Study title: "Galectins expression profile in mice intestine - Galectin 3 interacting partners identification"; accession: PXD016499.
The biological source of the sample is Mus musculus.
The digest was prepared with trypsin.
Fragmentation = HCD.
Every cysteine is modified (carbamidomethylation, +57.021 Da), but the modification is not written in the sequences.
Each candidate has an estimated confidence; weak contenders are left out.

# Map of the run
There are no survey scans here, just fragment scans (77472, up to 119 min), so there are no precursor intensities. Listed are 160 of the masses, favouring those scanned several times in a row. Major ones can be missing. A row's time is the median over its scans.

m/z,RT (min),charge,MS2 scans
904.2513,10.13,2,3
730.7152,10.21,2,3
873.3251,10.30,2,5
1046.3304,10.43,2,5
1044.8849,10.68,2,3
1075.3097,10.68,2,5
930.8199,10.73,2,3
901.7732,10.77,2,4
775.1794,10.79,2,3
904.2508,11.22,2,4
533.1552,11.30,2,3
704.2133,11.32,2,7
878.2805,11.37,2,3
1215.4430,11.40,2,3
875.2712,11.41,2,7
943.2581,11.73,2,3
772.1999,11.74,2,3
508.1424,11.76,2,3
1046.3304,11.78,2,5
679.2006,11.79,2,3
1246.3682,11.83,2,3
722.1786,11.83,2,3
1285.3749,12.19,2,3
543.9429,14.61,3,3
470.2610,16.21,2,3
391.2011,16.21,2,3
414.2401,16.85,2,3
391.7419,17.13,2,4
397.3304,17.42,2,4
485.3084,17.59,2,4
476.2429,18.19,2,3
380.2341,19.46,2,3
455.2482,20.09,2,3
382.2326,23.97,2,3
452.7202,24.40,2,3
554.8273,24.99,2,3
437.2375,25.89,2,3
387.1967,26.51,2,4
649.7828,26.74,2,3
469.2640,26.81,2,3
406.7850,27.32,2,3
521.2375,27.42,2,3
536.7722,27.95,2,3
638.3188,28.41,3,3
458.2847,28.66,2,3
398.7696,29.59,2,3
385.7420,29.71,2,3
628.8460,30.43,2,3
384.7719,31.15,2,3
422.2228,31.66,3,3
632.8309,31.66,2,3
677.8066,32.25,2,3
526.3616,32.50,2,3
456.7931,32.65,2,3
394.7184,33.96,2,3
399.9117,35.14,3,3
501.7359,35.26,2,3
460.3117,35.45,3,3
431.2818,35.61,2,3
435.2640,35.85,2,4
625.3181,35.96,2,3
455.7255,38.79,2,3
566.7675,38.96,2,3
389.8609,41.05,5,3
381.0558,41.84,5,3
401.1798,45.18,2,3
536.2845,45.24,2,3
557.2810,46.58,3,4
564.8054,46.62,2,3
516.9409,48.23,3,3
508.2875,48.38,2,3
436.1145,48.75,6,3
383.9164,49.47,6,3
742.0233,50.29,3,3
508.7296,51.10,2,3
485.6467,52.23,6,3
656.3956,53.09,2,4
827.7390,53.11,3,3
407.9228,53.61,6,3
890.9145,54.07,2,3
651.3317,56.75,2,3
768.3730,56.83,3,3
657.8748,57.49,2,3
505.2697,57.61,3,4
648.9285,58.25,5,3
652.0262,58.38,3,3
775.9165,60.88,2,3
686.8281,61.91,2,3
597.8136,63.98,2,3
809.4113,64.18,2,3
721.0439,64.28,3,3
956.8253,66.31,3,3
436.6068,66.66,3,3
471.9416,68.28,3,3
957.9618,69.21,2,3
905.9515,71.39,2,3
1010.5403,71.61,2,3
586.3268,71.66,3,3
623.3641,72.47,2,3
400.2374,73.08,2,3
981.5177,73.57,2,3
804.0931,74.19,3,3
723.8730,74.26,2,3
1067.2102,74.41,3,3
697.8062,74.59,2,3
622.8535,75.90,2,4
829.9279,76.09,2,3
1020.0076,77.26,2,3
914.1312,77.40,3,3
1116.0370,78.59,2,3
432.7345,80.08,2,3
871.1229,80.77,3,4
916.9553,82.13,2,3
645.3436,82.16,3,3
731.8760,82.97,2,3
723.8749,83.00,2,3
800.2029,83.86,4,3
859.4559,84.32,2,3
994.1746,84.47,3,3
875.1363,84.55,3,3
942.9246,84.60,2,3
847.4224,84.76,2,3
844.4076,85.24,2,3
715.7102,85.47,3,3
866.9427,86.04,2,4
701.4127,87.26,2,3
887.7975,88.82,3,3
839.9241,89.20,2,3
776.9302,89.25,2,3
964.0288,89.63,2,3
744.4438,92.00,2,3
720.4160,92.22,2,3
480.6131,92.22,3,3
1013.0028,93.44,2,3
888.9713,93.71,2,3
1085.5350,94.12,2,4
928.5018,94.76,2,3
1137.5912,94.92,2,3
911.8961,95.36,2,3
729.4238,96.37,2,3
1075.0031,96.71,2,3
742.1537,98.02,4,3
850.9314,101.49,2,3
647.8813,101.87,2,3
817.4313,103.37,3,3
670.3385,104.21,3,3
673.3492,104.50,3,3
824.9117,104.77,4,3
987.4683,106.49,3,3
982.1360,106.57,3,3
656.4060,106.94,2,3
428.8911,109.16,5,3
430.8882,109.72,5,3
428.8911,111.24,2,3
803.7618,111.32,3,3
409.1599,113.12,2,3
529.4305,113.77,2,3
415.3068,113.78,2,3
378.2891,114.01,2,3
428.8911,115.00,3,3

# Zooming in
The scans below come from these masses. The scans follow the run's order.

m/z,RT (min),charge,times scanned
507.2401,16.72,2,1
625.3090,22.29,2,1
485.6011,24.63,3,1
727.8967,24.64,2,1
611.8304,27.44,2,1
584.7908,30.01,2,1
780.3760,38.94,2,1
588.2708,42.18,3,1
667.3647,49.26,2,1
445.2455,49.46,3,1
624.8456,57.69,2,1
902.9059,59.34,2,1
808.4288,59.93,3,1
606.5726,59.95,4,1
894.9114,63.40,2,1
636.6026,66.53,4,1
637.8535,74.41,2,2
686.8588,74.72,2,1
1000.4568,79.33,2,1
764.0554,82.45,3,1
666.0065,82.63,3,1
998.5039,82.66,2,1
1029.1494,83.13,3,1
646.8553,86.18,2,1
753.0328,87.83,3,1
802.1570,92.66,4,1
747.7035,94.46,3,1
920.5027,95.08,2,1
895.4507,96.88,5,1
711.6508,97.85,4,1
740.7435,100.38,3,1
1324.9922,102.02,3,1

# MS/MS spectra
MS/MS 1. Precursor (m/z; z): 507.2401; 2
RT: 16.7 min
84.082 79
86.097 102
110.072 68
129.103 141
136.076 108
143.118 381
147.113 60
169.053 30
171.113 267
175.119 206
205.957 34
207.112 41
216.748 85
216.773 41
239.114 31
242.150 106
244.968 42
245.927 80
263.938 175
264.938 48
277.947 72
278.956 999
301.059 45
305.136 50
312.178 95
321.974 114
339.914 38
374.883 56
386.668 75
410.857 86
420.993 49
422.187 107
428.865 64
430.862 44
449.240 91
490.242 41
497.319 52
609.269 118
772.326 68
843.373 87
First choice: GLAYCHHR - 99%
Peak annotations:
84.082 79 unknown
86.097 102 immonium L/I
110.072 68 immonium H
129.103 141 unknown
136.076 108 immonium Y
143.118 381 a2
147.113 60 unknown
169.053 30 unknown
171.113 267 b2
175.119 206 y1
205.957 34 unknown
207.112 41 unknown
216.748 85 unknown
216.773 41 unknown
239.114 31 unknown
242.150 106 b3
244.968 42 unknown
245.927 80 unknown
263.938 175 unknown
264.938 48 unknown
277.947 72 unknown
278.956 999 unknown
301.059 45 unknown
305.136 50 y4^2
312.178 95 y2
321.974 114 unknown
339.914 38 unknown
374.883 56 unknown
386.668 75 y5^2
410.857 86 unknown
420.993 49 unknown
422.187 107 y6^2
428.865 64 unknown
430.862 44 unknown
449.240 91 y3
490.242 41 unknown
497.319 52 unknown
609.269 118 y4
772.326 68 y5
843.373 87 y6

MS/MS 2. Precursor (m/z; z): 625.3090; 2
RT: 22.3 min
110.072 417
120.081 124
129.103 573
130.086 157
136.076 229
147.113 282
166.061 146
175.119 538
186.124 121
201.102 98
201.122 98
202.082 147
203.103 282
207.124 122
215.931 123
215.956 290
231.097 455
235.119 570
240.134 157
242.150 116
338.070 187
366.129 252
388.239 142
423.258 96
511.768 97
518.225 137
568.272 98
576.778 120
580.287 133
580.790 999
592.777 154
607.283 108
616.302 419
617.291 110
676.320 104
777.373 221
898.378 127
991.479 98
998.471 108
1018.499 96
First choice: TELQTTNAENK at M+1 - 85%
Peak annotations:
110.072 417 unknown
120.081 124 unknown
129.103 573 y1-H2O
130.086 157 y1-NH3
136.076 229 unknown
147.113 282 y1
166.061 146 unknown
175.119 538 unknown
186.124 121 unknown
201.102 98 unknown
201.122 98 unknown
202.082 147 unknown
203.103 282 a2
207.124 122 unknown
215.931 123 unknown
215.956 290 unknown
231.097 455 b2
235.119 570 unknown
240.134 157 unknown
242.150 116 unknown
338.070 187 unknown
366.129 252 unknown
388.239 142 unknown
423.258 96 unknown
511.768 97 unknown
518.225 137 unknown
568.272 98 unknown
576.778 120 unknown
580.287 133 unknown
580.790 999 unknown
592.777 154 unknown
607.283 108 unknown
616.302 419 unknown
617.291 110 unknown
676.320 104 y6
777.373 221 y7
898.378 127 unknown
991.479 98 unknown
998.471 108 unknown
1018.499 96 unknown

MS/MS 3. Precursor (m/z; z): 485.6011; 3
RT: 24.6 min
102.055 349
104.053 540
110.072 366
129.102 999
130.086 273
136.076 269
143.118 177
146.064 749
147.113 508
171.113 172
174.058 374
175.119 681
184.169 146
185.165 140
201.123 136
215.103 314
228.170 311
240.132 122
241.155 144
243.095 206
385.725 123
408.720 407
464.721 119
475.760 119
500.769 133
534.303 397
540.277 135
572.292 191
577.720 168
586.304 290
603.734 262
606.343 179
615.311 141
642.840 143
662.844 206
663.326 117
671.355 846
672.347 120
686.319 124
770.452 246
First choice: IGIGNHNSKPVYR - 99%
Peak annotations:
102.055 349 unknown
104.053 540 unknown
110.072 366 immonium H
129.102 999 unknown
130.086 273 unknown
136.076 269 immonium Y
143.118 177 a2
146.064 749 unknown
147.113 508 unknown
171.113 172 b2
174.058 374 unknown
175.119 681 y1
184.169 146 unknown
185.165 140 unknown
201.123 136 unknown
215.103 314 unknown
228.170 311 unknown
240.132 122 unknown
241.155 144 unknown
243.095 206 unknown
385.725 123 unknown
408.720 407 unknown
464.721 119 unknown
475.760 119 unknown
500.769 133 y8^2
534.303 397 y4
540.277 135 unknown
572.292 191 unknown
577.720 168 unknown
586.304 290 y10^2
603.734 262 unknown
606.343 179 unknown
615.311 141 unknown
642.840 143 y11^2
662.844 206 y12-NH3^2
663.326 117 unknown
671.355 846 y12^2
672.347 120 unknown
686.319 124 unknown
770.452 246 unknown

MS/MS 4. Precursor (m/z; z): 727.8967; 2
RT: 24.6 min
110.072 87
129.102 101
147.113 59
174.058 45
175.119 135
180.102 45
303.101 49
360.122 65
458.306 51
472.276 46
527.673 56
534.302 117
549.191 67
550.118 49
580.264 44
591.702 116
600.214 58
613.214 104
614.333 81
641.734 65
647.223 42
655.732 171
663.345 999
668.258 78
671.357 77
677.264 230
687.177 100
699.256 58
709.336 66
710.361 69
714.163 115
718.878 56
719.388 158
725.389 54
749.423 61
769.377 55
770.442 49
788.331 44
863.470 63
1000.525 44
The same neutral mass as scan 3, in a different charge state and at about the same time. Recurring here: scan 3's y1, y4 and y12^2.
First choice: IGIGNHNSKPVYR - 99%
Peak annotations:
110.072 87 immonium H
129.102 101 unknown
147.113 59 unknown
174.058 45 unknown
175.119 135 y1
180.102 45 unknown
303.101 49 unknown
360.122 65 unknown
458.306 51 unknown
472.276 46 unknown
527.673 56 unknown
534.302 117 y4
549.191 67 unknown
550.118 49 unknown
580.264 44 unknown
591.702 116 unknown
600.214 58 unknown
613.214 104 unknown
614.333 81 unknown
641.734 65 unknown
647.223 42 unknown
655.732 171 unknown
663.345 999 unknown
668.258 78 unknown
671.357 77 y12^2
677.264 230 unknown
687.177 100 unknown
699.256 58 unknown
709.336 66 unknown
710.361 69 unknown
714.163 115 unknown
718.878 56 prec-H2O^2
719.388 158 prec-NH3^2
725.389 54 unknown
749.423 61 y6
769.377 55 unknown
770.442 49 unknown
788.331 44 unknown
863.470 63 y7
1000.525 44 y8

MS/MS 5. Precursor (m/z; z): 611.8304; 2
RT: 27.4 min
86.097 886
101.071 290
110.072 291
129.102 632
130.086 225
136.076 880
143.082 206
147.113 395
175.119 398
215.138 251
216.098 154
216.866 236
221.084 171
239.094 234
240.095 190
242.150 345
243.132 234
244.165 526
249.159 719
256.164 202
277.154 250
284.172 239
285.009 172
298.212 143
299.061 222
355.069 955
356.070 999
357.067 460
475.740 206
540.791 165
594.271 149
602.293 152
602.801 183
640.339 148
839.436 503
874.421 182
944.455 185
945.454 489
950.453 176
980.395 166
First choice: AALQAQLQDHK - 99%
Peak annotations:
86.097 886 immonium L/I
101.071 290 immonium Q
110.072 291 immonium H
129.102 632 y1-H2O
130.086 225 y1-NH3
136.076 880 unknown
143.082 206 b2
147.113 395 y1
175.119 398 unknown
215.138 251 unknown
216.098 154 unknown
216.866 236 unknown
221.084 171 unknown
239.094 234 unknown
240.095 190 unknown
242.150 345 unknown
243.132 234 unknown
244.165 526 unknown
249.159 719 unknown
256.164 202 b3
277.154 250 unknown
284.172 239 y2
285.009 172 unknown
298.212 143 unknown
299.061 222 unknown
355.069 955 unknown
356.070 999 unknown
357.067 460 unknown
475.740 206 y8-NH3^2
540.791 165 y9^2
594.271 149 unknown
602.293 152 unknown
602.801 183 unknown
640.339 148 y5
839.436 503 y7
874.421 182 unknown
944.455 185 unknown
945.454 489 unknown
950.453 176 y8-NH3
980.395 166 unknown

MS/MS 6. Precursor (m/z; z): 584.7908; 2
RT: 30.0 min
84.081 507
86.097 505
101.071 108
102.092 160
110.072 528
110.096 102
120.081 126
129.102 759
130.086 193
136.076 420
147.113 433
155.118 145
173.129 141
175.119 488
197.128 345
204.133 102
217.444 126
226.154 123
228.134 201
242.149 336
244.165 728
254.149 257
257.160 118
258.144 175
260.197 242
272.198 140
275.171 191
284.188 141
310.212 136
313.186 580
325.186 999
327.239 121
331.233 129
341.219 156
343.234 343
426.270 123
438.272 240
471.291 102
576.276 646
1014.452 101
First choice: no peptide assigned

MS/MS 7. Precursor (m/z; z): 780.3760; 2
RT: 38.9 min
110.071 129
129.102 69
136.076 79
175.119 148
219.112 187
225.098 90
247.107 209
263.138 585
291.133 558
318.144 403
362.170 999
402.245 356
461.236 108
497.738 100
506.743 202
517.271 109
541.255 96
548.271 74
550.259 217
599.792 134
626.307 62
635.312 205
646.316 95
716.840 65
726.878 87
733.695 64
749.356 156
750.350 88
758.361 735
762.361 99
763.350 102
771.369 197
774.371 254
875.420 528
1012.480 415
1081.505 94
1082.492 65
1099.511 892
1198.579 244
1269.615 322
First choice: [Delta:H(2)C(2)]-TYAVSHTQEDLNR - 85%
Peak annotations:
110.071 129 immonium H
129.102 69 unknown
136.076 79 immonium Y
175.119 148 y1
219.112 187 unknown
225.098 90 int(SH)
247.107 209 unknown
263.138 585 a2
291.133 558 b2
318.144 403 unknown
362.170 999 b3
402.245 356 y3
461.236 108 b4
497.738 100 y8-H2O^2
506.743 202 y8^2
517.271 109 y4
541.255 96 y9-H2O^2
548.271 74 b5
550.259 217 y9^2
599.792 134 y10^2
626.307 62 y11-H2O^2
635.312 205 y11^2
646.316 95 y5
716.840 65 y12^2
726.878 87 unknown
733.695 64 unknown
749.356 156 unknown
750.350 88 unknown
758.361 735 unknown
762.361 99 unknown
763.350 102 unknown
771.369 197 prec-H2O^2
774.371 254 y6
875.420 528 y7
1012.480 415 y8
1081.505 94 y9-H2O
1082.492 65 y9-NH3
1099.511 892 y9
1198.579 244 y10
1269.615 322 y11

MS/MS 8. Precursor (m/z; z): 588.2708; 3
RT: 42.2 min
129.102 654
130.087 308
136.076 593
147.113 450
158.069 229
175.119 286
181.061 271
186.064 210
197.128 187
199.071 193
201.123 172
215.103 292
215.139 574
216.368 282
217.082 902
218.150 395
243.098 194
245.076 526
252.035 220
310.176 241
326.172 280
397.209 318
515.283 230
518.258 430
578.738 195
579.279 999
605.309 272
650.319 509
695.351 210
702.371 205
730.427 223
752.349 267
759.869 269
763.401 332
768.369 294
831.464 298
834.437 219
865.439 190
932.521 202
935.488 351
First choice: DEEDTVDKELAGQDAK - 90%
Peak annotations:
129.102 654 y1-H2O
130.087 308 y1-NH3
136.076 593 unknown
147.113 450 y1
158.069 229 unknown
175.119 286 unknown
181.061 271 unknown
186.064 210 unknown
197.128 187 unknown
199.071 193 unknown
201.123 172 y2-NH3
215.103 292 unknown
215.139 574 unknown
216.368 282 unknown
217.082 902 a2
218.150 395 y2
243.098 194 unknown
245.076 526 b2
252.035 220 unknown
310.176 241 unknown
326.172 280 unknown
397.209 318 unknown
515.283 230 unknown
518.258 430 y5
578.738 195 unknown
579.279 999 unknown
605.309 272 unknown
650.319 509 unknown
695.351 210 y13^2
702.371 205 y7
730.427 223 unknown
752.349 267 unknown
759.869 269 y14^2
763.401 332 unknown
768.369 294 unknown
831.464 298 unknown
834.437 219 unknown
865.439 190 unknown
932.521 202 unknown
935.488 351 unknown

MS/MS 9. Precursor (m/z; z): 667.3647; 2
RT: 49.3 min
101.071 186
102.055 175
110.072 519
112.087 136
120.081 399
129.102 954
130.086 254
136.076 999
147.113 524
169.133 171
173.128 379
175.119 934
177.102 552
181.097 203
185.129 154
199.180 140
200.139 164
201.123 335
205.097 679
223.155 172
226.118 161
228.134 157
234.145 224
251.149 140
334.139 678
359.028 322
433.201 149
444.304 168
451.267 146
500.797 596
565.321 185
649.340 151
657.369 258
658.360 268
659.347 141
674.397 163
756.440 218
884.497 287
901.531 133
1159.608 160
First choice: GFEVQVTELRR - 99%
Peak annotations:
101.071 186 immonium Q
102.055 175 immonium E
110.072 519 unknown
112.087 136 immonium R-NH3
120.081 399 immonium F
129.102 954 unknown
130.086 254 unknown
136.076 999 unknown
147.113 524 unknown
169.133 171 unknown
173.128 379 int(VT-CO)
175.119 934 y1
177.102 552 a2
181.097 203 unknown
185.129 154 unknown
199.180 140 unknown
200.139 164 int(VQ-CO)
201.123 335 int(VT)
205.097 679 b2
223.155 172 unknown
226.118 161 unknown
228.134 157 int(VQ)
234.145 224 unknown
251.149 140 unknown
334.139 678 b3
359.028 322 unknown
433.201 149 unknown
444.304 168 y3
451.267 146 y7^2
500.797 596 y8^2
565.321 185 y9^2
649.340 151 unknown
657.369 258 y5-NH3
658.360 268 prec-H2O^2
659.347 141 unknown
674.397 163 y5
756.440 218 y6-NH3
884.497 287 y7-NH3
901.531 133 unknown
1159.608 160 b10

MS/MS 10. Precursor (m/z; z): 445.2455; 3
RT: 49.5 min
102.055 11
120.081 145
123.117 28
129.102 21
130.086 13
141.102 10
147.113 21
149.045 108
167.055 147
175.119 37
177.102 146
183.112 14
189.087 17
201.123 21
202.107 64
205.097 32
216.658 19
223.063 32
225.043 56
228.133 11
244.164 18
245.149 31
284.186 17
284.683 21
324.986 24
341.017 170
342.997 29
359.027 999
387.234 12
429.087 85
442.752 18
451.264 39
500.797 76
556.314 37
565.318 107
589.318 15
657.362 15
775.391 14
The same neutral mass as scan 9, at another charge and at about the same time. The peaks in common include that scan's b2, y1, y7^2, y8^2 and y9^2.
First choice: GFEVQVTELRR - 99%
Peak annotations:
102.055 11 immonium E
120.081 145 immonium F
123.117 28 unknown
129.102 21 unknown
130.086 13 unknown
141.102 10 unknown
147.113 21 unknown
149.045 108 unknown
167.055 147 unknown
175.119 37 y1
177.102 146 a2
183.112 14 unknown
189.087 17 unknown
201.123 21 unknown
202.107 64 unknown
205.097 32 b2
216.658 19 unknown
223.063 32 unknown
225.043 56 unknown
228.133 11 unknown
244.164 18 unknown
245.149 31 unknown
284.186 17 unknown
284.683 21 unknown
324.986 24 unknown
341.017 170 unknown
342.997 29 unknown
359.027 999 unknown
387.234 12 y6^2
429.087 85 unknown
442.752 18 y7-NH3^2
451.264 39 y7^2
500.797 76 y8^2
556.314 37 y4-NH3
565.318 107 y9^2
589.318 15 unknown
657.362 15 y5-NH3
775.391 14 unknown

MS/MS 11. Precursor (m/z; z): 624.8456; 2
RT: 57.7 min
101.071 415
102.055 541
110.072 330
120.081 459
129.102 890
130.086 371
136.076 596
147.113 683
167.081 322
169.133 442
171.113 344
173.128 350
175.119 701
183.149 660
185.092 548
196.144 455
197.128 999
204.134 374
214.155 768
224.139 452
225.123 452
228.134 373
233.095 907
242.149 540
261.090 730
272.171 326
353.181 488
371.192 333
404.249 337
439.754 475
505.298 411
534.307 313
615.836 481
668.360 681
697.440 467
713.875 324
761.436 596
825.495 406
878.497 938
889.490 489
First choice: QLEPIYTSLGK - 99%
Peak annotations:
101.071 415 a1
102.055 541 immonium E
110.072 330 unknown
120.081 459 unknown
129.102 890 y1-H2O
130.086 371 y1-NH3
136.076 596 immonium Y
147.113 683 y1
167.081 322 unknown
169.133 442 unknown
171.113 344 int(LG)
173.128 350 unknown
175.119 701 unknown
183.149 660 unknown
185.092 548 unknown
196.144 455 unknown
197.128 999 unknown
204.134 374 y2
214.155 768 a2
224.139 452 b2-H2O
225.123 452 b2-NH3
228.134 373 unknown
233.095 907 unknown
242.149 540 b2
261.090 730 unknown
272.171 326 unknown
353.181 488 b3-H2O
371.192 333 b3
404.249 337 y4
439.754 475 y8^2
505.298 411 y5
534.307 313 unknown
615.836 481 prec-H2O^2
668.360 681 y6
697.440 467 unknown
713.875 324 unknown
761.436 596 unknown
825.495 406 unknown
878.497 938 y8
889.490 489 unknown

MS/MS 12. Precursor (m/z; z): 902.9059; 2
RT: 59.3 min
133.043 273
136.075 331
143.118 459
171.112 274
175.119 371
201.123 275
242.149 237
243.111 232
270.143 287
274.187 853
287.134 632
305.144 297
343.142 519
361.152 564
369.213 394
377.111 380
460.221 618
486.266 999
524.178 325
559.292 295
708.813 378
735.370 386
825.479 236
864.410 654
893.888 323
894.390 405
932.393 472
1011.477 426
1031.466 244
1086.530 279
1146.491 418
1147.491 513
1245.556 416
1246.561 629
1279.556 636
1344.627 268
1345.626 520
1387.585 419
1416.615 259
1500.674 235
First choice: KM[Oxidation]SGTTLEFCTDIQSA - 90%
Peak annotations:
133.043 273 immonium C(cam)
136.075 331 unknown
143.118 459 unknown
171.112 274 unknown
175.119 371 unknown
201.123 275 unknown
242.149 237 unknown
243.111 232 unknown
270.143 287 unknown
274.187 853 unknown
287.134 632 y3-H2O
305.144 297 y3
343.142 519 unknown
361.152 564 unknown
369.213 394 unknown
377.111 380 int(CTD)
460.221 618 unknown
486.266 999 unknown
524.178 325 int(FCTD)
559.292 295 unknown
708.813 378 unknown
735.370 386 b7
825.479 236 unknown
864.410 654 b8
893.888 323 unknown
894.390 405 prec-NH3^2
932.393 472 unknown
1011.477 426 b9
1031.466 244 unknown
1086.530 279 unknown
1146.491 418 unknown
1147.491 513 unknown
1245.556 416 unknown
1246.561 629 unknown
1279.556 636 unknown
1344.627 268 unknown
1345.626 520 unknown
1387.585 419 b12
1416.615 259 unknown
1500.674 235 b13

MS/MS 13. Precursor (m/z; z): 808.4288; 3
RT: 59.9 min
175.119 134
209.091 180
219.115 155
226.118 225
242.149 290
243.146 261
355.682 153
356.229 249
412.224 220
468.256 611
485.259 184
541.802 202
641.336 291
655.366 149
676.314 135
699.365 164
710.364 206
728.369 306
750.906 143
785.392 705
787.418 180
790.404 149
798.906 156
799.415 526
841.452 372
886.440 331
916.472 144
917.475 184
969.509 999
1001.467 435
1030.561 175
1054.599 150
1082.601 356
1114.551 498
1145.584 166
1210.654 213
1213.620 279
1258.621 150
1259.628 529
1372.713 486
First choice: RGGQEISLQIQVLDTPGYPHSK - 99%
Peak annotations:
175.119 134 unknown
209.091 180 unknown
219.115 155 unknown
226.118 225 y4-NH3^2
242.149 290 int(LQ)
243.146 261 unknown
355.682 153 b7-H2O^2
356.229 249 unknown
412.224 220 b8-H2O^2
468.256 611 y4
485.259 184 b9^2
541.802 202 b10^2
641.336 291 b6
655.366 149 b12^2
676.314 135 unknown
699.365 164 unknown
710.364 206 b7-H2O
728.369 306 b7
750.906 143 unknown
785.392 705 y7
787.418 180 unknown
790.404 149 unknown
798.906 156 unknown
799.415 526 unknown
841.452 372 b8
886.440 331 y8
916.472 144 unknown
917.475 184 unknown
969.509 999 b9
1001.467 435 y9
1030.561 175 unknown
1054.599 150 a10
1082.601 356 b10
1114.551 498 y10
1145.584 166 unknown
1210.654 213 b11
1213.620 279 y11
1258.621 150 unknown
1259.628 529 unknown
1372.713 486 unknown

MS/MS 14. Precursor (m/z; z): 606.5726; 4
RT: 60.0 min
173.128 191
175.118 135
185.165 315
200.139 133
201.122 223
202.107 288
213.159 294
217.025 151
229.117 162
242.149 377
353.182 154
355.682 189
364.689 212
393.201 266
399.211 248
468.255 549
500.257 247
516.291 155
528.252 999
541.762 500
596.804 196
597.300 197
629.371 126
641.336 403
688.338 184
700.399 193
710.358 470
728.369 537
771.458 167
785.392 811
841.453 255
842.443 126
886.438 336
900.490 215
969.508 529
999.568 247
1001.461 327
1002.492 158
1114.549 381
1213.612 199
The same neutral mass as scan 13, in a different charge state and at about the same time. The peaks in common include that scan's b8, b9, y4, y7, y8, y9, y10 and y11.
First choice: RGGQEISLQIQVLDTPGYPHSK - 99%
Peak annotations:
173.128 191 int(IS-CO)
175.118 135 unknown
185.165 315 int(VL-CO)
200.139 133 unknown
201.122 223 int(IS)
202.107 288 unknown
213.159 294 int(VL)
217.025 151 unknown
229.117 162 int(LD)
242.149 377 int(LQ)
353.182 154 unknown
355.682 189 b7-H2O^2
364.689 212 b7^2
393.201 266 y7^2
399.211 248 b4
468.255 549 y4
500.257 247 a5
516.291 155 unknown
528.252 999 b5
541.762 500 unknown
596.804 196 unknown
597.300 197 unknown
629.371 126 unknown
641.336 403 b6
688.338 184 y6
700.399 193 unknown
710.358 470 b7-H2O
728.369 537 b7
771.458 167 unknown
785.392 811 y7
841.453 255 b8
842.443 126 unknown
886.438 336 y8
900.490 215 unknown
969.508 529 b9
999.568 247 unknown
1001.461 327 y9
1002.492 158 unknown
1114.549 381 y10
1213.612 199 y11

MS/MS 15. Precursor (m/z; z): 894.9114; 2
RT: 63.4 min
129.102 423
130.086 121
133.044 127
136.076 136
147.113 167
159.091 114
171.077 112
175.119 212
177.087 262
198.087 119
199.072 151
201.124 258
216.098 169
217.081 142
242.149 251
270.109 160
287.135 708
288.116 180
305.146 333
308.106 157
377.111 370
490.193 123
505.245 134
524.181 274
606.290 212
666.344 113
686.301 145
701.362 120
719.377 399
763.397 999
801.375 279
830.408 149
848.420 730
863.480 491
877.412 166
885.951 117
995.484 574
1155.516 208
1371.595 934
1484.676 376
Against scan 12, the neutral mass is about 15.99 Da lighter. Shared peaks include that scan's y3. Moved by the same mass: scan 12's b7 to 719.377, b8 to 848.420, b9 to 995.484, b12 to 1371.595, b13 to 1484.676.
First choice: KMSGTTLEFCTDIQSA - 99%
Peak annotations:
129.102 423 unknown
130.086 121 unknown
133.044 127 immonium C(cam)
136.076 136 unknown
147.113 167 unknown
159.091 114 unknown
171.077 112 unknown
175.119 212 unknown
177.087 262 y2
198.087 119 int(QS-H2O)
199.072 151 int(TD-H2O)
201.124 258 unknown
216.098 169 int(QS)
217.081 142 int(TD)
242.149 251 int(IQ)
270.109 160 unknown
287.135 708 y3-H2O
288.116 180 y3-NH3
305.146 333 y3
308.106 157 int(FC)
377.111 370 int(CTD)
490.193 123 int(CTDI)
505.245 134 b5
524.181 274 int(FCTD)
606.290 212 b6
666.344 113 unknown
686.301 145 b12^2
701.362 120 b7-H2O
719.377 399 b7
763.397 999 unknown
801.375 279 unknown
830.408 149 b8-H2O
848.420 730 b8
863.480 491 unknown
877.412 166 unknown
885.951 117 unknown
995.484 574 b9
1155.516 208 b10
1371.595 934 b12
1484.676 376 b13

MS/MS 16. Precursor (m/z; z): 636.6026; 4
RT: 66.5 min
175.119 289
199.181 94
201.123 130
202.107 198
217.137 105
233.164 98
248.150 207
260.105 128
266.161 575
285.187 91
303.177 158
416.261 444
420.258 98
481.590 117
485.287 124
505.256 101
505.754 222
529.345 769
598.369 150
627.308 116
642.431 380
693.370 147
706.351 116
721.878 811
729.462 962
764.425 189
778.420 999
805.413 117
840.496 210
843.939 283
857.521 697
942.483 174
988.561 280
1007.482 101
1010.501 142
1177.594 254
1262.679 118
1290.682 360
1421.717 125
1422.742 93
First choice: HKPDLDQRPANLGLMQSLLLQR - 99%
Peak annotations:
175.119 289 y1
199.181 94 unknown
201.123 130 int(SL)
202.107 198 unknown
217.137 105 unknown
233.164 98 unknown
248.150 207 b2-H2O
260.105 128 int(MQ)
266.161 575 b2
285.187 91 unknown
303.177 158 y2
416.261 444 y3
420.258 98 y7-H2O^2
481.590 117 b13^3
485.287 124 unknown
505.256 101 unknown
505.754 222 unknown
529.345 769 y4
598.369 150 unknown
627.308 116 unknown
642.431 380 y5
693.370 147 b12^2
706.351 116 b6
721.878 811 b13^2
729.462 962 y6
764.425 189 unknown
778.420 999 b14^2
805.413 117 unknown
840.496 210 y7-NH3
843.939 283 b15^2
857.521 697 y7
942.483 174 b17-H2O^2
988.561 280 y8
1007.482 101 unknown
1010.501 142 unknown
1177.594 254 unknown
1262.679 118 unknown
1290.682 360 unknown
1421.717 125 unknown
1422.742 93 unknown

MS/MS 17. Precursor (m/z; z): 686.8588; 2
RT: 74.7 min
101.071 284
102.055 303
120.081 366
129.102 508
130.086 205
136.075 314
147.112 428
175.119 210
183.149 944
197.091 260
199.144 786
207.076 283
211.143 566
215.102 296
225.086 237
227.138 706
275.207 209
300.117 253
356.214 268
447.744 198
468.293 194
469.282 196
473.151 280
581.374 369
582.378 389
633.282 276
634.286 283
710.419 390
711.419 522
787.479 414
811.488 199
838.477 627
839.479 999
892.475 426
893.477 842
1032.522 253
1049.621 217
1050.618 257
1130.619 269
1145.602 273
First choice: [Acetyl]-EADDIVNWLKK - 75%
Peak annotations:
101.071 284 unknown
102.055 303 immonium E
120.081 366 unknown
129.102 508 y1-H2O
130.086 205 y1-NH3
136.075 314 unknown
147.112 428 y1
175.119 210 unknown
183.149 944 unknown
197.091 260 unknown
199.144 786 unknown
207.076 283 unknown
211.143 566 unknown
215.102 296 a2
225.086 237 b2-H2O
227.138 706 unknown
275.207 209 y2
300.117 253 unknown
356.214 268 unknown
447.744 198 unknown
468.293 194 unknown
469.282 196 unknown
473.151 280 b4
581.374 369 unknown
582.378 389 unknown
633.282 276 unknown
634.286 283 unknown
710.419 390 unknown
711.419 522 unknown
787.479 414 y6
811.488 199 unknown
838.477 627 unknown
839.479 999 unknown
892.475 426 unknown
893.477 842 unknown
1032.522 253 unknown
1049.621 217 unknown
1050.618 257 unknown
1130.619 269 y9
1145.602 273 unknown

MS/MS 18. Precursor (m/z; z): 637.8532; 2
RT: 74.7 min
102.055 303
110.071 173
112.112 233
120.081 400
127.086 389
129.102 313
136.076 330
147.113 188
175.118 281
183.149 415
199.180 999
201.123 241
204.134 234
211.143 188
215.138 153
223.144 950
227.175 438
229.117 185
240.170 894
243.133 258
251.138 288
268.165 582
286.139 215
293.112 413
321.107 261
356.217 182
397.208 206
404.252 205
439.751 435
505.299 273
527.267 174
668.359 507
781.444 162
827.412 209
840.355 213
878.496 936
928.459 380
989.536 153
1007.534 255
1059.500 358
Compared with scan 11, this peptide measures about 26.02 Da heavier. The peaks in common include that scan's y1, y2, y4, y5, y6, y8 and y8^2. Moved by the same mass: that scan's b2 to 268.165, b3 to 397.208.
First choice: [Delta:H(2)C(2)]-QLEPIYTSLGK - 75%
Peak annotations:
102.055 303 immonium E
110.071 173 unknown
112.112 233 unknown
120.081 400 unknown
127.086 389 a1
129.102 313 y1-H2O
136.076 330 immonium Y
147.113 188 y1
175.118 281 unknown
183.149 415 int(PI-CO)
199.180 999 unknown
201.123 241 int(SL)
204.134 234 y2
211.143 188 int(PI)
215.138 153 int(LE-CO)
223.144 950 unknown
227.175 438 unknown
229.117 185 unknown
240.170 894 a2
243.133 258 int(LE)
251.138 288 b2-NH3
268.165 582 b2
286.139 215 unknown
293.112 413 unknown
321.107 261 unknown
356.217 182 unknown
397.208 206 b3
404.252 205 y4
439.751 435 y8^2
505.299 273 y5
527.267 174 unknown
668.359 507 y6
781.444 162 y7
827.412 209 unknown
840.355 213 unknown
878.496 936 y8
928.459 380 unknown
989.536 153 y9-H2O
1007.534 255 y9
1059.500 358 unknown

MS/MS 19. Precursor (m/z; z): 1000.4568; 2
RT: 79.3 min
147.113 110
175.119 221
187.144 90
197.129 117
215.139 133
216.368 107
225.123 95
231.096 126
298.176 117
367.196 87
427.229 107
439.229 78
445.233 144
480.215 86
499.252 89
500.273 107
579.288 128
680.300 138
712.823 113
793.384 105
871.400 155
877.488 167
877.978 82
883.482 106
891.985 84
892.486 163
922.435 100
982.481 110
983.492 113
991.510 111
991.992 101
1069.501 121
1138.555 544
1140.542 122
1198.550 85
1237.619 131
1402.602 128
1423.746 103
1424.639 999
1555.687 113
First choice: LTTEMPEEFEIAESMSR - 99%
Peak annotations:
147.113 110 unknown
175.119 221 y1
187.144 90 a2
197.129 117 b2-H2O
215.139 133 b2
216.368 107 unknown
225.123 95 unknown
231.096 126 int(TE)
298.176 117 b3-H2O
367.196 87 unknown
427.229 107 unknown
439.229 78 unknown
445.233 144 b4
480.215 86 y4
499.252 89 unknown
500.273 107 unknown
579.288 128 unknown
680.300 138 y6
712.823 113 y12^2
793.384 105 y7
871.400 155 unknown
877.488 167 unknown
877.978 82 unknown
883.482 106 unknown
891.985 84 unknown
892.486 163 unknown
922.435 100 y8
982.481 110 unknown
983.492 113 unknown
991.510 111 unknown
991.992 101 unknown
1069.501 121 y9
1138.555 544 unknown
1140.542 122 unknown
1198.550 85 y10
1237.619 131 unknown
1402.602 128 unknown
1423.746 103 unknown
1424.639 999 y12
1555.687 113 y13

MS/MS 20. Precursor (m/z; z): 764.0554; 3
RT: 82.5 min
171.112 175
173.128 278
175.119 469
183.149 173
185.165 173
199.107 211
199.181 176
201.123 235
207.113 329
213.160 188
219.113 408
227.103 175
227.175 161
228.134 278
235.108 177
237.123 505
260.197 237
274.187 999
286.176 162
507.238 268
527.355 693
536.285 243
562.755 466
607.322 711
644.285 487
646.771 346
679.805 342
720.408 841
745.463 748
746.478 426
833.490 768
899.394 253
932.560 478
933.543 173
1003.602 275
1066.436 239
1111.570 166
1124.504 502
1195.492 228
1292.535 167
First choice: ASVM[Oxidation]LEHDPQYAVILAFDVR - 99%
Peak annotations:
171.112 175 int(AV)
173.128 278 unknown
175.119 469 y1
183.149 173 unknown
185.165 173 int(VI-CO)
199.107 211 unknown
199.181 176 int(IL-CO)
201.123 235 unknown
207.113 329 int(YA-CO)
213.160 188 int(VI)
219.113 408 int(AF)
227.103 175 unknown
227.175 161 int(IL)
228.134 278 unknown
235.108 177 int(YA)
237.123 505 unknown
260.197 237 unknown
274.187 999 y2
286.176 162 unknown
507.238 268 unknown
527.355 693 unknown
536.285 243 y4
562.755 466 b10^2
607.322 711 y5
644.285 487 b11^2
646.771 346 unknown
679.805 342 b12^2
720.408 841 y6
745.463 748 unknown
746.478 426 unknown
833.490 768 y7
899.394 253 b8
932.560 478 y8
933.543 173 unknown
1003.602 275 y9
1066.436 239 unknown
1111.570 166 unknown
1124.504 502 b10
1195.492 228 unknown
1292.535 167 unknown

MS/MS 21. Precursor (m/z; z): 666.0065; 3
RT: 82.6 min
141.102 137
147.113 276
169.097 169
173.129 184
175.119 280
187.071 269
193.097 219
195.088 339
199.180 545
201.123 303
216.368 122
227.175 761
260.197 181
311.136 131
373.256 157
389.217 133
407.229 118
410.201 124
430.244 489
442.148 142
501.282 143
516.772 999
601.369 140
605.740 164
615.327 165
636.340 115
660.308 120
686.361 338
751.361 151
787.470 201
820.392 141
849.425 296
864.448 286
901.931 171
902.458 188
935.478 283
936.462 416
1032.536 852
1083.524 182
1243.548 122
First choice: LLVPSGSVCFSYANAPWK - 99%
Peak annotations:
141.102 137 unknown
147.113 276 y1
169.097 169 unknown
173.129 184 unknown
175.119 280 unknown
187.071 269 unknown
193.097 219 unknown
195.088 339 unknown
199.180 545 a2
201.123 303 unknown
216.368 122 unknown
227.175 761 b2
260.197 181 unknown
311.136 131 unknown
373.256 157 unknown
389.217 133 unknown
407.229 118 unknown
410.201 124 unknown
430.244 489 y3
442.148 142 unknown
501.282 143 y4
516.772 999 unknown
601.369 140 unknown
605.740 164 unknown
615.327 165 y5
636.340 115 unknown
660.308 120 unknown
686.361 338 y6
751.361 151 unknown
787.470 201 unknown
820.392 141 unknown
849.425 296 y7
864.448 286 unknown
901.931 171 unknown
902.458 188 unknown
935.478 283 unknown
936.462 416 y8
1032.536 852 unknown
1083.524 182 y9
1243.548 122 y10

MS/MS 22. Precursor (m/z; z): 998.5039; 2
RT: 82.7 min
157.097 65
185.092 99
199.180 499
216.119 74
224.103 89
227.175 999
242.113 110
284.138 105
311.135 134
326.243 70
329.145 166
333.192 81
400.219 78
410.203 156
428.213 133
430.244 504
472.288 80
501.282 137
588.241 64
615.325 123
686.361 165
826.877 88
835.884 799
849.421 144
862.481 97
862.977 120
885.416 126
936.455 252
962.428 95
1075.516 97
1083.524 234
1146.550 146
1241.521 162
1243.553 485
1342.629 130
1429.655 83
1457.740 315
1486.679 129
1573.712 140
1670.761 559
The same neutral mass as scan 21, in a different charge state and at about the same time. The peaks in common include scan 21's y3, y4, y5, y6, y7, y8, y9 and y10.
First choice: LLVPSGSVCFSYANAPWK - 99%
Peak annotations:
157.097 65 int(PS-CO)
185.092 99 int(PS)
199.180 499 a2
216.119 74 unknown
224.103 89 int(PSG-H2O)
227.175 999 b2
242.113 110 int(PSG)
284.138 105 int(PW)
311.135 134 unknown
326.243 70 b3
329.145 166 int(PSGS)
333.192 81 y2
400.219 78 unknown
410.203 156 unknown
428.213 133 int(PSGSV)
430.244 504 y3
472.288 80 unknown
501.282 137 y4
588.241 64 int(PSGSVC)
615.325 123 y5
686.361 165 y6
826.877 88 y15-H2O^2
835.884 799 y15^2
849.421 144 y7
862.481 97 unknown
862.977 120 unknown
885.416 126 y16^2
936.455 252 y8
962.428 95 unknown
1075.516 97 unknown
1083.524 234 y9
1146.550 146 unknown
1241.521 162 unknown
1243.553 485 y10
1342.629 130 y11
1429.655 83 y12
1457.740 315 unknown
1486.679 129 y13
1573.712 140 y14
1670.761 559 y15
Likely interfering peptide: ADHQPLTEASYVNLPTIALCNTDSPLR, 3+, precursor 999.50. Ions: 472.288 y4, 1075.516 y9, 1146.550 y10, 1457.740 y13

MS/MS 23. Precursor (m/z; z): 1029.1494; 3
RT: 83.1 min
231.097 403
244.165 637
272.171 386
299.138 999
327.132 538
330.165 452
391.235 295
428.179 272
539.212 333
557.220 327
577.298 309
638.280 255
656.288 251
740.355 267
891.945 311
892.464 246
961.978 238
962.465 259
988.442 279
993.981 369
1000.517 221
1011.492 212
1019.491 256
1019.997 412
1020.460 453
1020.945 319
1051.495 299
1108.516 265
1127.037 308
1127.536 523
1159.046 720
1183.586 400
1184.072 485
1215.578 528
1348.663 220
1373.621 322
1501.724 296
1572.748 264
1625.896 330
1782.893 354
First choice: YYTEVITNN[Deamidated]GM[Oxidation]PLAKEDEFLYGEFPK - 98%
Peak annotations:
231.097 403 int(TE)
244.165 637 y2
272.171 386 unknown
299.138 999 a2
327.132 538 b2
330.165 452 int(TEV)
391.235 295 y3
428.179 272 b3
539.212 333 b4-H2O
557.220 327 b4
577.298 309 y5
638.280 255 b5-H2O
656.288 251 b5
740.355 267 y6
891.945 311 y15^2
892.464 246 unknown
961.978 238 y17-CH4SO^2
962.465 259 unknown
988.442 279 unknown
993.981 369 y17^2
1000.517 221 y8
1011.492 212 unknown
1019.491 256 y18-CH4SO^2
1019.997 412 y18-CH4SO^2 13C
1020.460 453 unknown
1020.945 319 unknown
1051.495 299 y18^2
1108.516 265 y19^2
1127.037 308 y20-CH4SO^2
1127.536 523 y20-CH4SO^2 13C
1159.046 720 y20^2
1183.586 400 y21-CH4SO^2
1184.072 485 unknown
1215.578 528 y21^2
1348.663 220 unknown
1373.621 322 y11
1501.724 296 y12
1572.748 264 y13
1625.896 330 unknown
1782.893 354 y15

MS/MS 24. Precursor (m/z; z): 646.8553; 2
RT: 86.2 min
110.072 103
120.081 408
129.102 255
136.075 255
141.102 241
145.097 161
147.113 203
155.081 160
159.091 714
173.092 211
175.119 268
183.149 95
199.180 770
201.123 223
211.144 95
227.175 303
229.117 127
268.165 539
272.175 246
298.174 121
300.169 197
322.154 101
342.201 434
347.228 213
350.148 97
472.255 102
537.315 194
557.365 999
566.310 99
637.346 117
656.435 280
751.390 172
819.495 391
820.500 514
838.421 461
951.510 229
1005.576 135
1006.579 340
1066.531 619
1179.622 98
First choice: ILDLSNAFLMR - 99%
Peak annotations:
110.072 103 unknown
120.081 408 immonium F
129.102 255 unknown
136.075 255 unknown
141.102 241 unknown
145.097 161 unknown
147.113 203 unknown
155.081 160 unknown
159.091 714 unknown
173.092 211 unknown
175.119 268 y1
183.149 95 unknown
199.180 770 a2
201.123 223 unknown
211.144 95 unknown
227.175 303 b2
229.117 127 unknown
268.165 539 unknown
272.175 246 unknown
298.174 121 unknown
300.169 197 unknown
322.154 101 unknown
342.201 434 b3
347.228 213 unknown
350.148 97 unknown
472.255 102 unknown
537.315 194 unknown
557.365 999 unknown
566.310 99 y4
637.346 117 y5
656.435 280 unknown
751.390 172 y6
819.495 391 unknown
820.500 514 unknown
838.421 461 y7
951.510 229 y8
1005.576 135 unknown
1006.579 340 unknown
1066.531 619 y9
1179.622 98 y10
Likely interfering peptide: ATLWYVPLSLK, 2+, precursor 645.88. Ions: 147.113 y1, 173.092 b2, 347.228 y3, 472.255 b4, 557.365 y5, 656.435 y6, 819.495 y7, 1005.576 y8

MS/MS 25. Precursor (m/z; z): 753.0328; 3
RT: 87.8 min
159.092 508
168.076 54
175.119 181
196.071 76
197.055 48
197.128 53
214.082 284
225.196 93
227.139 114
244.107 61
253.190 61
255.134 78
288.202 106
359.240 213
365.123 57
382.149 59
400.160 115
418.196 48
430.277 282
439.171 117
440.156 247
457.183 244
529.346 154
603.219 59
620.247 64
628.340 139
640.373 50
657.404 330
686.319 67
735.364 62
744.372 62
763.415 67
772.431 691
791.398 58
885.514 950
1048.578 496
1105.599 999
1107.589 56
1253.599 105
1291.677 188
First choice: [Delta:H(2)C(2)]-DLYANTVLSGGTTM[Oxidation]YPGIADR - 20%; alternatively [Delta:H(2)C(2)]-DLYANTVLSGGTTM[Oxidation]YPGLADR - 20%
The I/L forms fit the peaks equally well.
Peak annotations for the first candidate:
159.092 508 unknown
168.076 54 unknown
175.119 181 y1
196.071 76 unknown
197.055 48 unknown
197.128 53 unknown
214.082 284 unknown
225.196 93 unknown
227.139 114 a2
244.107 61 unknown
253.190 61 unknown
255.134 78 b2
288.202 106 unknown
359.240 213 unknown
365.123 57 unknown
382.149 59 unknown
400.160 115 unknown
418.196 48 b3
430.277 282 unknown
439.171 117 unknown
440.156 247 unknown
457.183 244 unknown
529.346 154 unknown
603.219 59 unknown
620.247 64 unknown
628.340 139 y6
640.373 50 unknown
657.404 330 unknown
686.319 67 b6-H2O
735.364 62 unknown
744.372 62 unknown
763.415 67 unknown
772.431 691 unknown
791.398 58 y7
885.514 950 unknown
1048.578 496 unknown
1105.599 999 unknown
1107.589 56 unknown
1253.599 105 unknown
1291.677 188 unknown

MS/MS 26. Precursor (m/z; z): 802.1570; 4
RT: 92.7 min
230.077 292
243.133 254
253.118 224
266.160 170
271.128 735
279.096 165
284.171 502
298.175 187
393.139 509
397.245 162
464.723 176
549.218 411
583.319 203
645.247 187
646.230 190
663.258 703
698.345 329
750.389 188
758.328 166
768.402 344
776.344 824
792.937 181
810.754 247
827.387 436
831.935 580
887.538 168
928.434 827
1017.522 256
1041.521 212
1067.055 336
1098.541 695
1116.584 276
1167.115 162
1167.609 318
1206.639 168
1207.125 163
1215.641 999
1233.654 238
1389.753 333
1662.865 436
First choice: [Acetyl]-LDYDNIPTVVFSHPPIGTVGLTEDEAVHK - 90%
Peak annotations:
230.077 292 int(DN)
243.133 254 a2
253.118 224 b2-H2O
266.160 170 y2-H2O
271.128 735 b2
279.096 165 int(DY)
284.171 502 y2
298.175 187 int(PTV)
393.139 509 int(YDN)
397.245 162 int(PTVV)
464.723 176 y8^2
549.218 411 b4
583.319 203 y5
645.247 187 b5-H2O
646.230 190 b5-NH3
663.258 703 b5
698.345 329 y6
750.389 188 unknown
758.328 166 b6-H2O
768.402 344 unknown
776.344 824 b6
792.937 181 unknown
810.754 247 y23^3
827.387 436 y7
831.935 580 y16^2
887.538 168 unknown
928.434 827 y8
1017.522 256 y19^2
1041.521 212 y9
1067.055 336 y20^2
1098.541 695 y10
1116.584 276 y21^2
1167.115 162 y22^2
1167.609 318 y22^2 13C
1206.639 168 y23-H2O^2
1207.125 163 y23-NH3^2
1215.641 999 y23^2
1233.654 238 unknown
1389.753 333 unknown
1662.865 436 y16

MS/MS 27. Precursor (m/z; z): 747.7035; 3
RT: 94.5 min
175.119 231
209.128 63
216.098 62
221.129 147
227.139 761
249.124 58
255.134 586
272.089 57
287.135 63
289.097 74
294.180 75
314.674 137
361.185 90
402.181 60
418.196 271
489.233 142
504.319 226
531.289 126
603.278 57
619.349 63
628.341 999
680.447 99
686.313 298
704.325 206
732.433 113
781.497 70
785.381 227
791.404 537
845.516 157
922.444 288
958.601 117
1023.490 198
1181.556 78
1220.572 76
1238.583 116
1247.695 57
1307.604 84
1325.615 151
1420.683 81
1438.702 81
First choice: [Delta:H(2)C(2)]-DLYANTVLSGGTTMYPGIADR - 45%; alternatively [Delta:H(2)C(2)]-DLYANTVLSGGTTMYPGLADR - 45%
The I/L forms fit the peaks equally well.
Peak annotations for the first candidate:
175.119 231 y1
209.128 63 unknown
216.098 62 int(NT)
221.129 147 unknown
227.139 761 a2
249.124 58 unknown
255.134 586 b2
272.089 57 unknown
287.135 63 int(ANT)
289.097 74 unknown
294.180 75 unknown
314.674 137 y6^2
361.185 90 y3
402.181 60 unknown
418.196 271 b3
489.233 142 b4
504.319 226 unknown
531.289 126 y5
603.278 57 b5
619.349 63 unknown
628.341 999 y6
680.447 99 unknown
686.313 298 b6-H2O
704.325 206 b6
732.433 113 unknown
781.497 70 unknown
785.381 227 b7-H2O
791.404 537 y7
845.516 157 unknown
922.444 288 y8
958.601 117 unknown
1023.490 198 y9
1181.556 78 y11
1220.572 76 y12-H2O
1238.583 116 y12
1247.695 57 unknown
1307.604 84 y13-H2O
1325.615 151 y13
1420.683 81 y14-H2O
1438.702 81 y14

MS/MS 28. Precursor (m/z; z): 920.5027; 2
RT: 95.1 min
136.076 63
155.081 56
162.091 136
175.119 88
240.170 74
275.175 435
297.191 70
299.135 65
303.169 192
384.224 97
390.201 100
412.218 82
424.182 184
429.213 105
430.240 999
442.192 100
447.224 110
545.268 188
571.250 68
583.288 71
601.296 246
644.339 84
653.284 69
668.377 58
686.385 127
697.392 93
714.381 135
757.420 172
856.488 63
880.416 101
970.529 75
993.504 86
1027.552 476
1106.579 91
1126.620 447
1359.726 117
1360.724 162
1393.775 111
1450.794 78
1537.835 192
First choice: [Delta:H(2)C(2)]-LYSGPGIVGNVLVDPSAR - 85%
Peak annotations:
136.076 63 immonium Y
155.081 56 int(GP)
162.091 136 unknown
175.119 88 y1
240.170 74 unknown
275.175 435 a2
297.191 70 unknown
299.135 65 int(SGPG)
303.169 192 b2
384.224 97 int(IVGN)
390.201 100 b3
412.218 82 unknown
424.182 184 unknown
429.213 105 b4-H2O
430.240 999 y4
442.192 100 unknown
447.224 110 b4
545.268 188 y5
571.250 68 unknown
583.288 71 b6-H2O
601.296 246 b6
644.339 84 y6
653.284 69 unknown
668.377 58 unknown
686.385 127 a7
697.392 93 y14^2
714.381 135 b7
757.420 172 y7
856.488 63 y8
880.416 101 unknown
970.529 75 y9
993.504 86 unknown
1027.552 476 y10
1106.579 91 unknown
1126.620 447 y11
1359.726 117 unknown
1360.724 162 unknown
1393.775 111 y14
1450.794 78 y15
1537.835 192 y16

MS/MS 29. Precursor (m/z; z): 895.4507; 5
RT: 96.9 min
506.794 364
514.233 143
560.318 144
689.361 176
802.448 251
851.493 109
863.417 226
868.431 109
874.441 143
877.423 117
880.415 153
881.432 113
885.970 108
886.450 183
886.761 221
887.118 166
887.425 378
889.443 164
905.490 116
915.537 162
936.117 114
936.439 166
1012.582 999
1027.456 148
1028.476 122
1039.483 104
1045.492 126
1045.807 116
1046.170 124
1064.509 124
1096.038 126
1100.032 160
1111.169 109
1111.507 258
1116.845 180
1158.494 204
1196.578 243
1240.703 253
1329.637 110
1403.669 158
First choice: ELSHHEFFMPGLVDTHIHAPQYAFAGSNVDLPLLEWLNK - 90%
Peak annotations:
506.794 364 y8^2
514.233 143 b8^2
560.318 144 y4
689.361 176 y5
802.448 251 y6
851.493 109 unknown
863.417 226 unknown
868.431 109 unknown
874.441 143 unknown
877.423 117 unknown
880.415 153 unknown
881.432 113 unknown
885.970 108 unknown
886.450 183 unknown
886.761 221 b23^3
887.118 166 unknown
887.425 378 unknown
889.443 164 unknown
905.490 116 unknown
915.537 162 y7
936.117 114 unknown
936.439 166 unknown
1012.582 999 y8
1027.456 148 b8
1028.476 122 unknown
1039.483 104 unknown
1045.492 126 b28^3
1045.807 116 unknown
1046.170 124 unknown
1064.509 124 b18^2
1096.038 126 unknown
1100.032 160 b19^2
1111.169 109 unknown
1111.507 258 unknown
1116.845 180 b30^3
1158.494 204 b9
1196.578 243 unknown
1240.703 253 y10
1329.637 110 b23^2
1403.669 158 unknown

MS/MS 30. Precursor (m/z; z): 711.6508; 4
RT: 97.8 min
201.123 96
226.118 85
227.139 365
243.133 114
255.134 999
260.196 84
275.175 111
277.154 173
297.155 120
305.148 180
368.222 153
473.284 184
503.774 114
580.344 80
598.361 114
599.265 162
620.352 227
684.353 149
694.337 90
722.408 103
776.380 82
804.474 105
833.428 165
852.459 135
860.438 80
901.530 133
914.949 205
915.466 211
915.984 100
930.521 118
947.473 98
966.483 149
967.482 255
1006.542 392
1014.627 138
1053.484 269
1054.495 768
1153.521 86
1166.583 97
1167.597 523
First choice: [Acetyl]-ASTVRPSFSLGNETLKVPLALFALNR - 50%; alternatively ASTVRPSFSLGNETLK[Acetyl]VPLALFALNR - 10%
The peaks do not settle the modification site.
Peak annotations for the first candidate:
201.123 96 unknown
226.118 85 unknown
227.139 365 unknown
243.133 114 unknown
255.134 999 unknown
260.196 84 unknown
275.175 111 unknown
277.154 173 unknown
297.155 120 unknown
305.148 180 unknown
368.222 153 unknown
473.284 184 y4
503.774 114 unknown
580.344 80 unknown
598.361 114 unknown
599.265 162 unknown
620.352 227 y5
684.353 149 unknown
694.337 90 unknown
722.408 103 unknown
776.380 82 unknown
804.474 105 y7
833.428 165 unknown
852.459 135 unknown
860.438 80 unknown
901.530 133 unknown
914.949 205 unknown
915.466 211 unknown
915.984 100 unknown
930.521 118 unknown
947.473 98 unknown
966.483 149 unknown
967.482 255 unknown
1006.542 392 unknown
1014.627 138 y9
1053.484 269 unknown
1054.495 768 unknown
1153.521 86 unknown
1166.583 97 unknown
1167.597 523 unknown

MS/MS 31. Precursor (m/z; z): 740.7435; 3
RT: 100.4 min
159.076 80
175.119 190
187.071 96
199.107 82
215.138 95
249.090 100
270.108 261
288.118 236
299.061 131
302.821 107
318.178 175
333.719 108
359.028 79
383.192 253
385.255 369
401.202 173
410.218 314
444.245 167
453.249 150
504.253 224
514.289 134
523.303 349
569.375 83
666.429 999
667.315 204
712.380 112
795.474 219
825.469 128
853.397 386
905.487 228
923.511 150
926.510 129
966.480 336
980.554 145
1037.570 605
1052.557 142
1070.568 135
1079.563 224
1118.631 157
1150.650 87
First choice: [Delta:H(2)C(2)]-VFHLPTTTFIGGQEPALPLR - 80%
Peak annotations:
159.076 80 unknown
175.119 190 y1
187.071 96 unknown
199.107 82 int(PT)
215.138 95 unknown
249.090 100 unknown
270.108 261 unknown
288.118 236 unknown
299.061 131 unknown
302.821 107 unknown
318.178 175 int(FIG)
333.719 108 y6^2
359.028 79 unknown
383.192 253 unknown
385.255 369 y3
401.202 173 int(PTTT)
410.218 314 b3
444.245 167 unknown
453.249 150 b8-H2O^2
504.253 224 unknown
514.289 134 unknown
523.303 349 b4
569.375 83 y5
666.429 999 y6
667.315 204 unknown
712.380 112 unknown
795.474 219 y7
825.469 128 unknown
853.397 386 unknown
905.487 228 b8-H2O
923.511 150 b8
926.510 129 unknown
966.480 336 unknown
980.554 145 y9
1037.570 605 y10
1052.557 142 b9-H2O
1070.568 135 b9
1079.563 224 unknown
1118.631 157 unknown
1150.650 87 y11

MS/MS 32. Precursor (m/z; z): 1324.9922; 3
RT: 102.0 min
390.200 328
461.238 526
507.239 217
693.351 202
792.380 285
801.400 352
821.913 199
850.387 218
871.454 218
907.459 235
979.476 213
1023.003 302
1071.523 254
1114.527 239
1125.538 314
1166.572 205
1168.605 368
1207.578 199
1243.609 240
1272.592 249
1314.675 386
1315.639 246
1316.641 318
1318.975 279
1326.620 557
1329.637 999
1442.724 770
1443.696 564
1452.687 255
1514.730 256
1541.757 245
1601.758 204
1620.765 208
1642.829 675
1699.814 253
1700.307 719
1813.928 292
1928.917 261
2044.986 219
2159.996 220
First choice: RTGPAATTLSDTAAAESLVDSSEVTVIGFFKDVESDSAK - 90%
Peak annotations:
390.200 328 unknown
461.238 526 unknown
507.239 217 y5
693.351 202 b15^2
792.380 285 b17-H2O^2
801.400 352 b17^2
821.913 199 y15^2
850.387 218 y8
871.454 218 y16^2
907.459 235 b19^2
979.476 213 y18^2
1023.003 302 y19^2
1071.523 254 b11
1114.527 239 unknown
1125.538 314 y10
1166.572 205 unknown
1168.605 368 unknown
1207.578 199 b25-H2O^2
1243.609 240 b13
1272.592 249 y11
1314.675 386 b14
1315.639 246 unknown
1316.641 318 unknown
1318.975 279 prec-H2O^3
1326.620 557 unknown
1329.637 999 y12
1442.724 770 y13
1443.696 564 unknown
1452.687 255 unknown
1514.730 256 b16
1541.757 245 y14
1601.758 204 b17
1620.765 208 unknown
1642.829 675 y15
1699.814 253 unknown
1700.307 719 unknown
1813.928 292 b19
1928.917 261 b20
2044.986 219 y19
2159.996 220 y20

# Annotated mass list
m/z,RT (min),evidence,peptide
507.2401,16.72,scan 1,GLAYCHHR
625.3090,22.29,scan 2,TELQTTNAENK at M+1
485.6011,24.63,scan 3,IGIGNHNSKPVYR
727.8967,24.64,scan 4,IGIGNHNSKPVYR
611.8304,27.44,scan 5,AALQAQLQDHK
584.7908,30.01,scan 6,no label
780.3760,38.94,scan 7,[Delta:H(2)C(2)]-TYAVSHTQEDLNR
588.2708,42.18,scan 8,DEEDTVDKELAGQDAK
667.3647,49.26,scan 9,GFEVQVTELRR
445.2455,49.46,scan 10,GFEVQVTELRR
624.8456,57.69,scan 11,QLEPIYTSLGK
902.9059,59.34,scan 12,KM[Oxidation]SGTTLEFCTDIQSA
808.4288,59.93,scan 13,RGGQEISLQIQVLDTPGYPHSK
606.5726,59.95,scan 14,RGGQEISLQIQVLDTPGYPHSK
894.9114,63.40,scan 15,KMSGTTLEFCTDIQSA
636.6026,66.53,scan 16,HKPDLDQRPANLGLMQSLLLQR
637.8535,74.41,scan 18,[Delta:H(2)C(2)]-QLEPIYTSLGK (uncertain)
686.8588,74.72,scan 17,[Acetyl]-EADDIVNWLKK (uncertain)
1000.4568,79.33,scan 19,LTTEMPEEFEIAESMSR
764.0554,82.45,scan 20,ASVM[Oxidation]LEHDPQYAVILAFDVR
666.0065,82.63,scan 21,LLVPSGSVCFSYANAPWK
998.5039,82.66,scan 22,LLVPSGSVCFSYANAPWK
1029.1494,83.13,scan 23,YYTEVITNN[Deamidated]GM[Oxidation]PLAKEDEFLYGEFPK
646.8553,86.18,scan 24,ILDLSNAFLMR
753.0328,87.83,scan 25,[Delta:H(2)C(2)]-DLYANTVLSGGTTM[Oxidation]YPGIADR (only a guess)
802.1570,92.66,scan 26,[Acetyl]-LDYDNIPTVVFSHPPIGTVGLTEDEAVHK
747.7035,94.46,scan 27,[Delta:H(2)C(2)]-DLYANTVLSGGTTMYPGIADR (I or L uncertain)
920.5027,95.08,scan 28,[Delta:H(2)C(2)]-LYSGPGIVGNVLVDPSAR
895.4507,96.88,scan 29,ELSHHEFFMPGLVDTHIHAPQYAFAGSNVDLPLLEWLNK
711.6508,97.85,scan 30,[Acetyl]-ASTVRPSFSLGNETLKVPLALFALNR (uncertain)
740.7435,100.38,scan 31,[Delta:H(2)C(2)]-VFHLPTTTFIGGQEPALPLR (uncertain)
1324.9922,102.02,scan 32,RTGPAATTLSDTAAAESLVDSSEVTVIGFFKDVESDSAK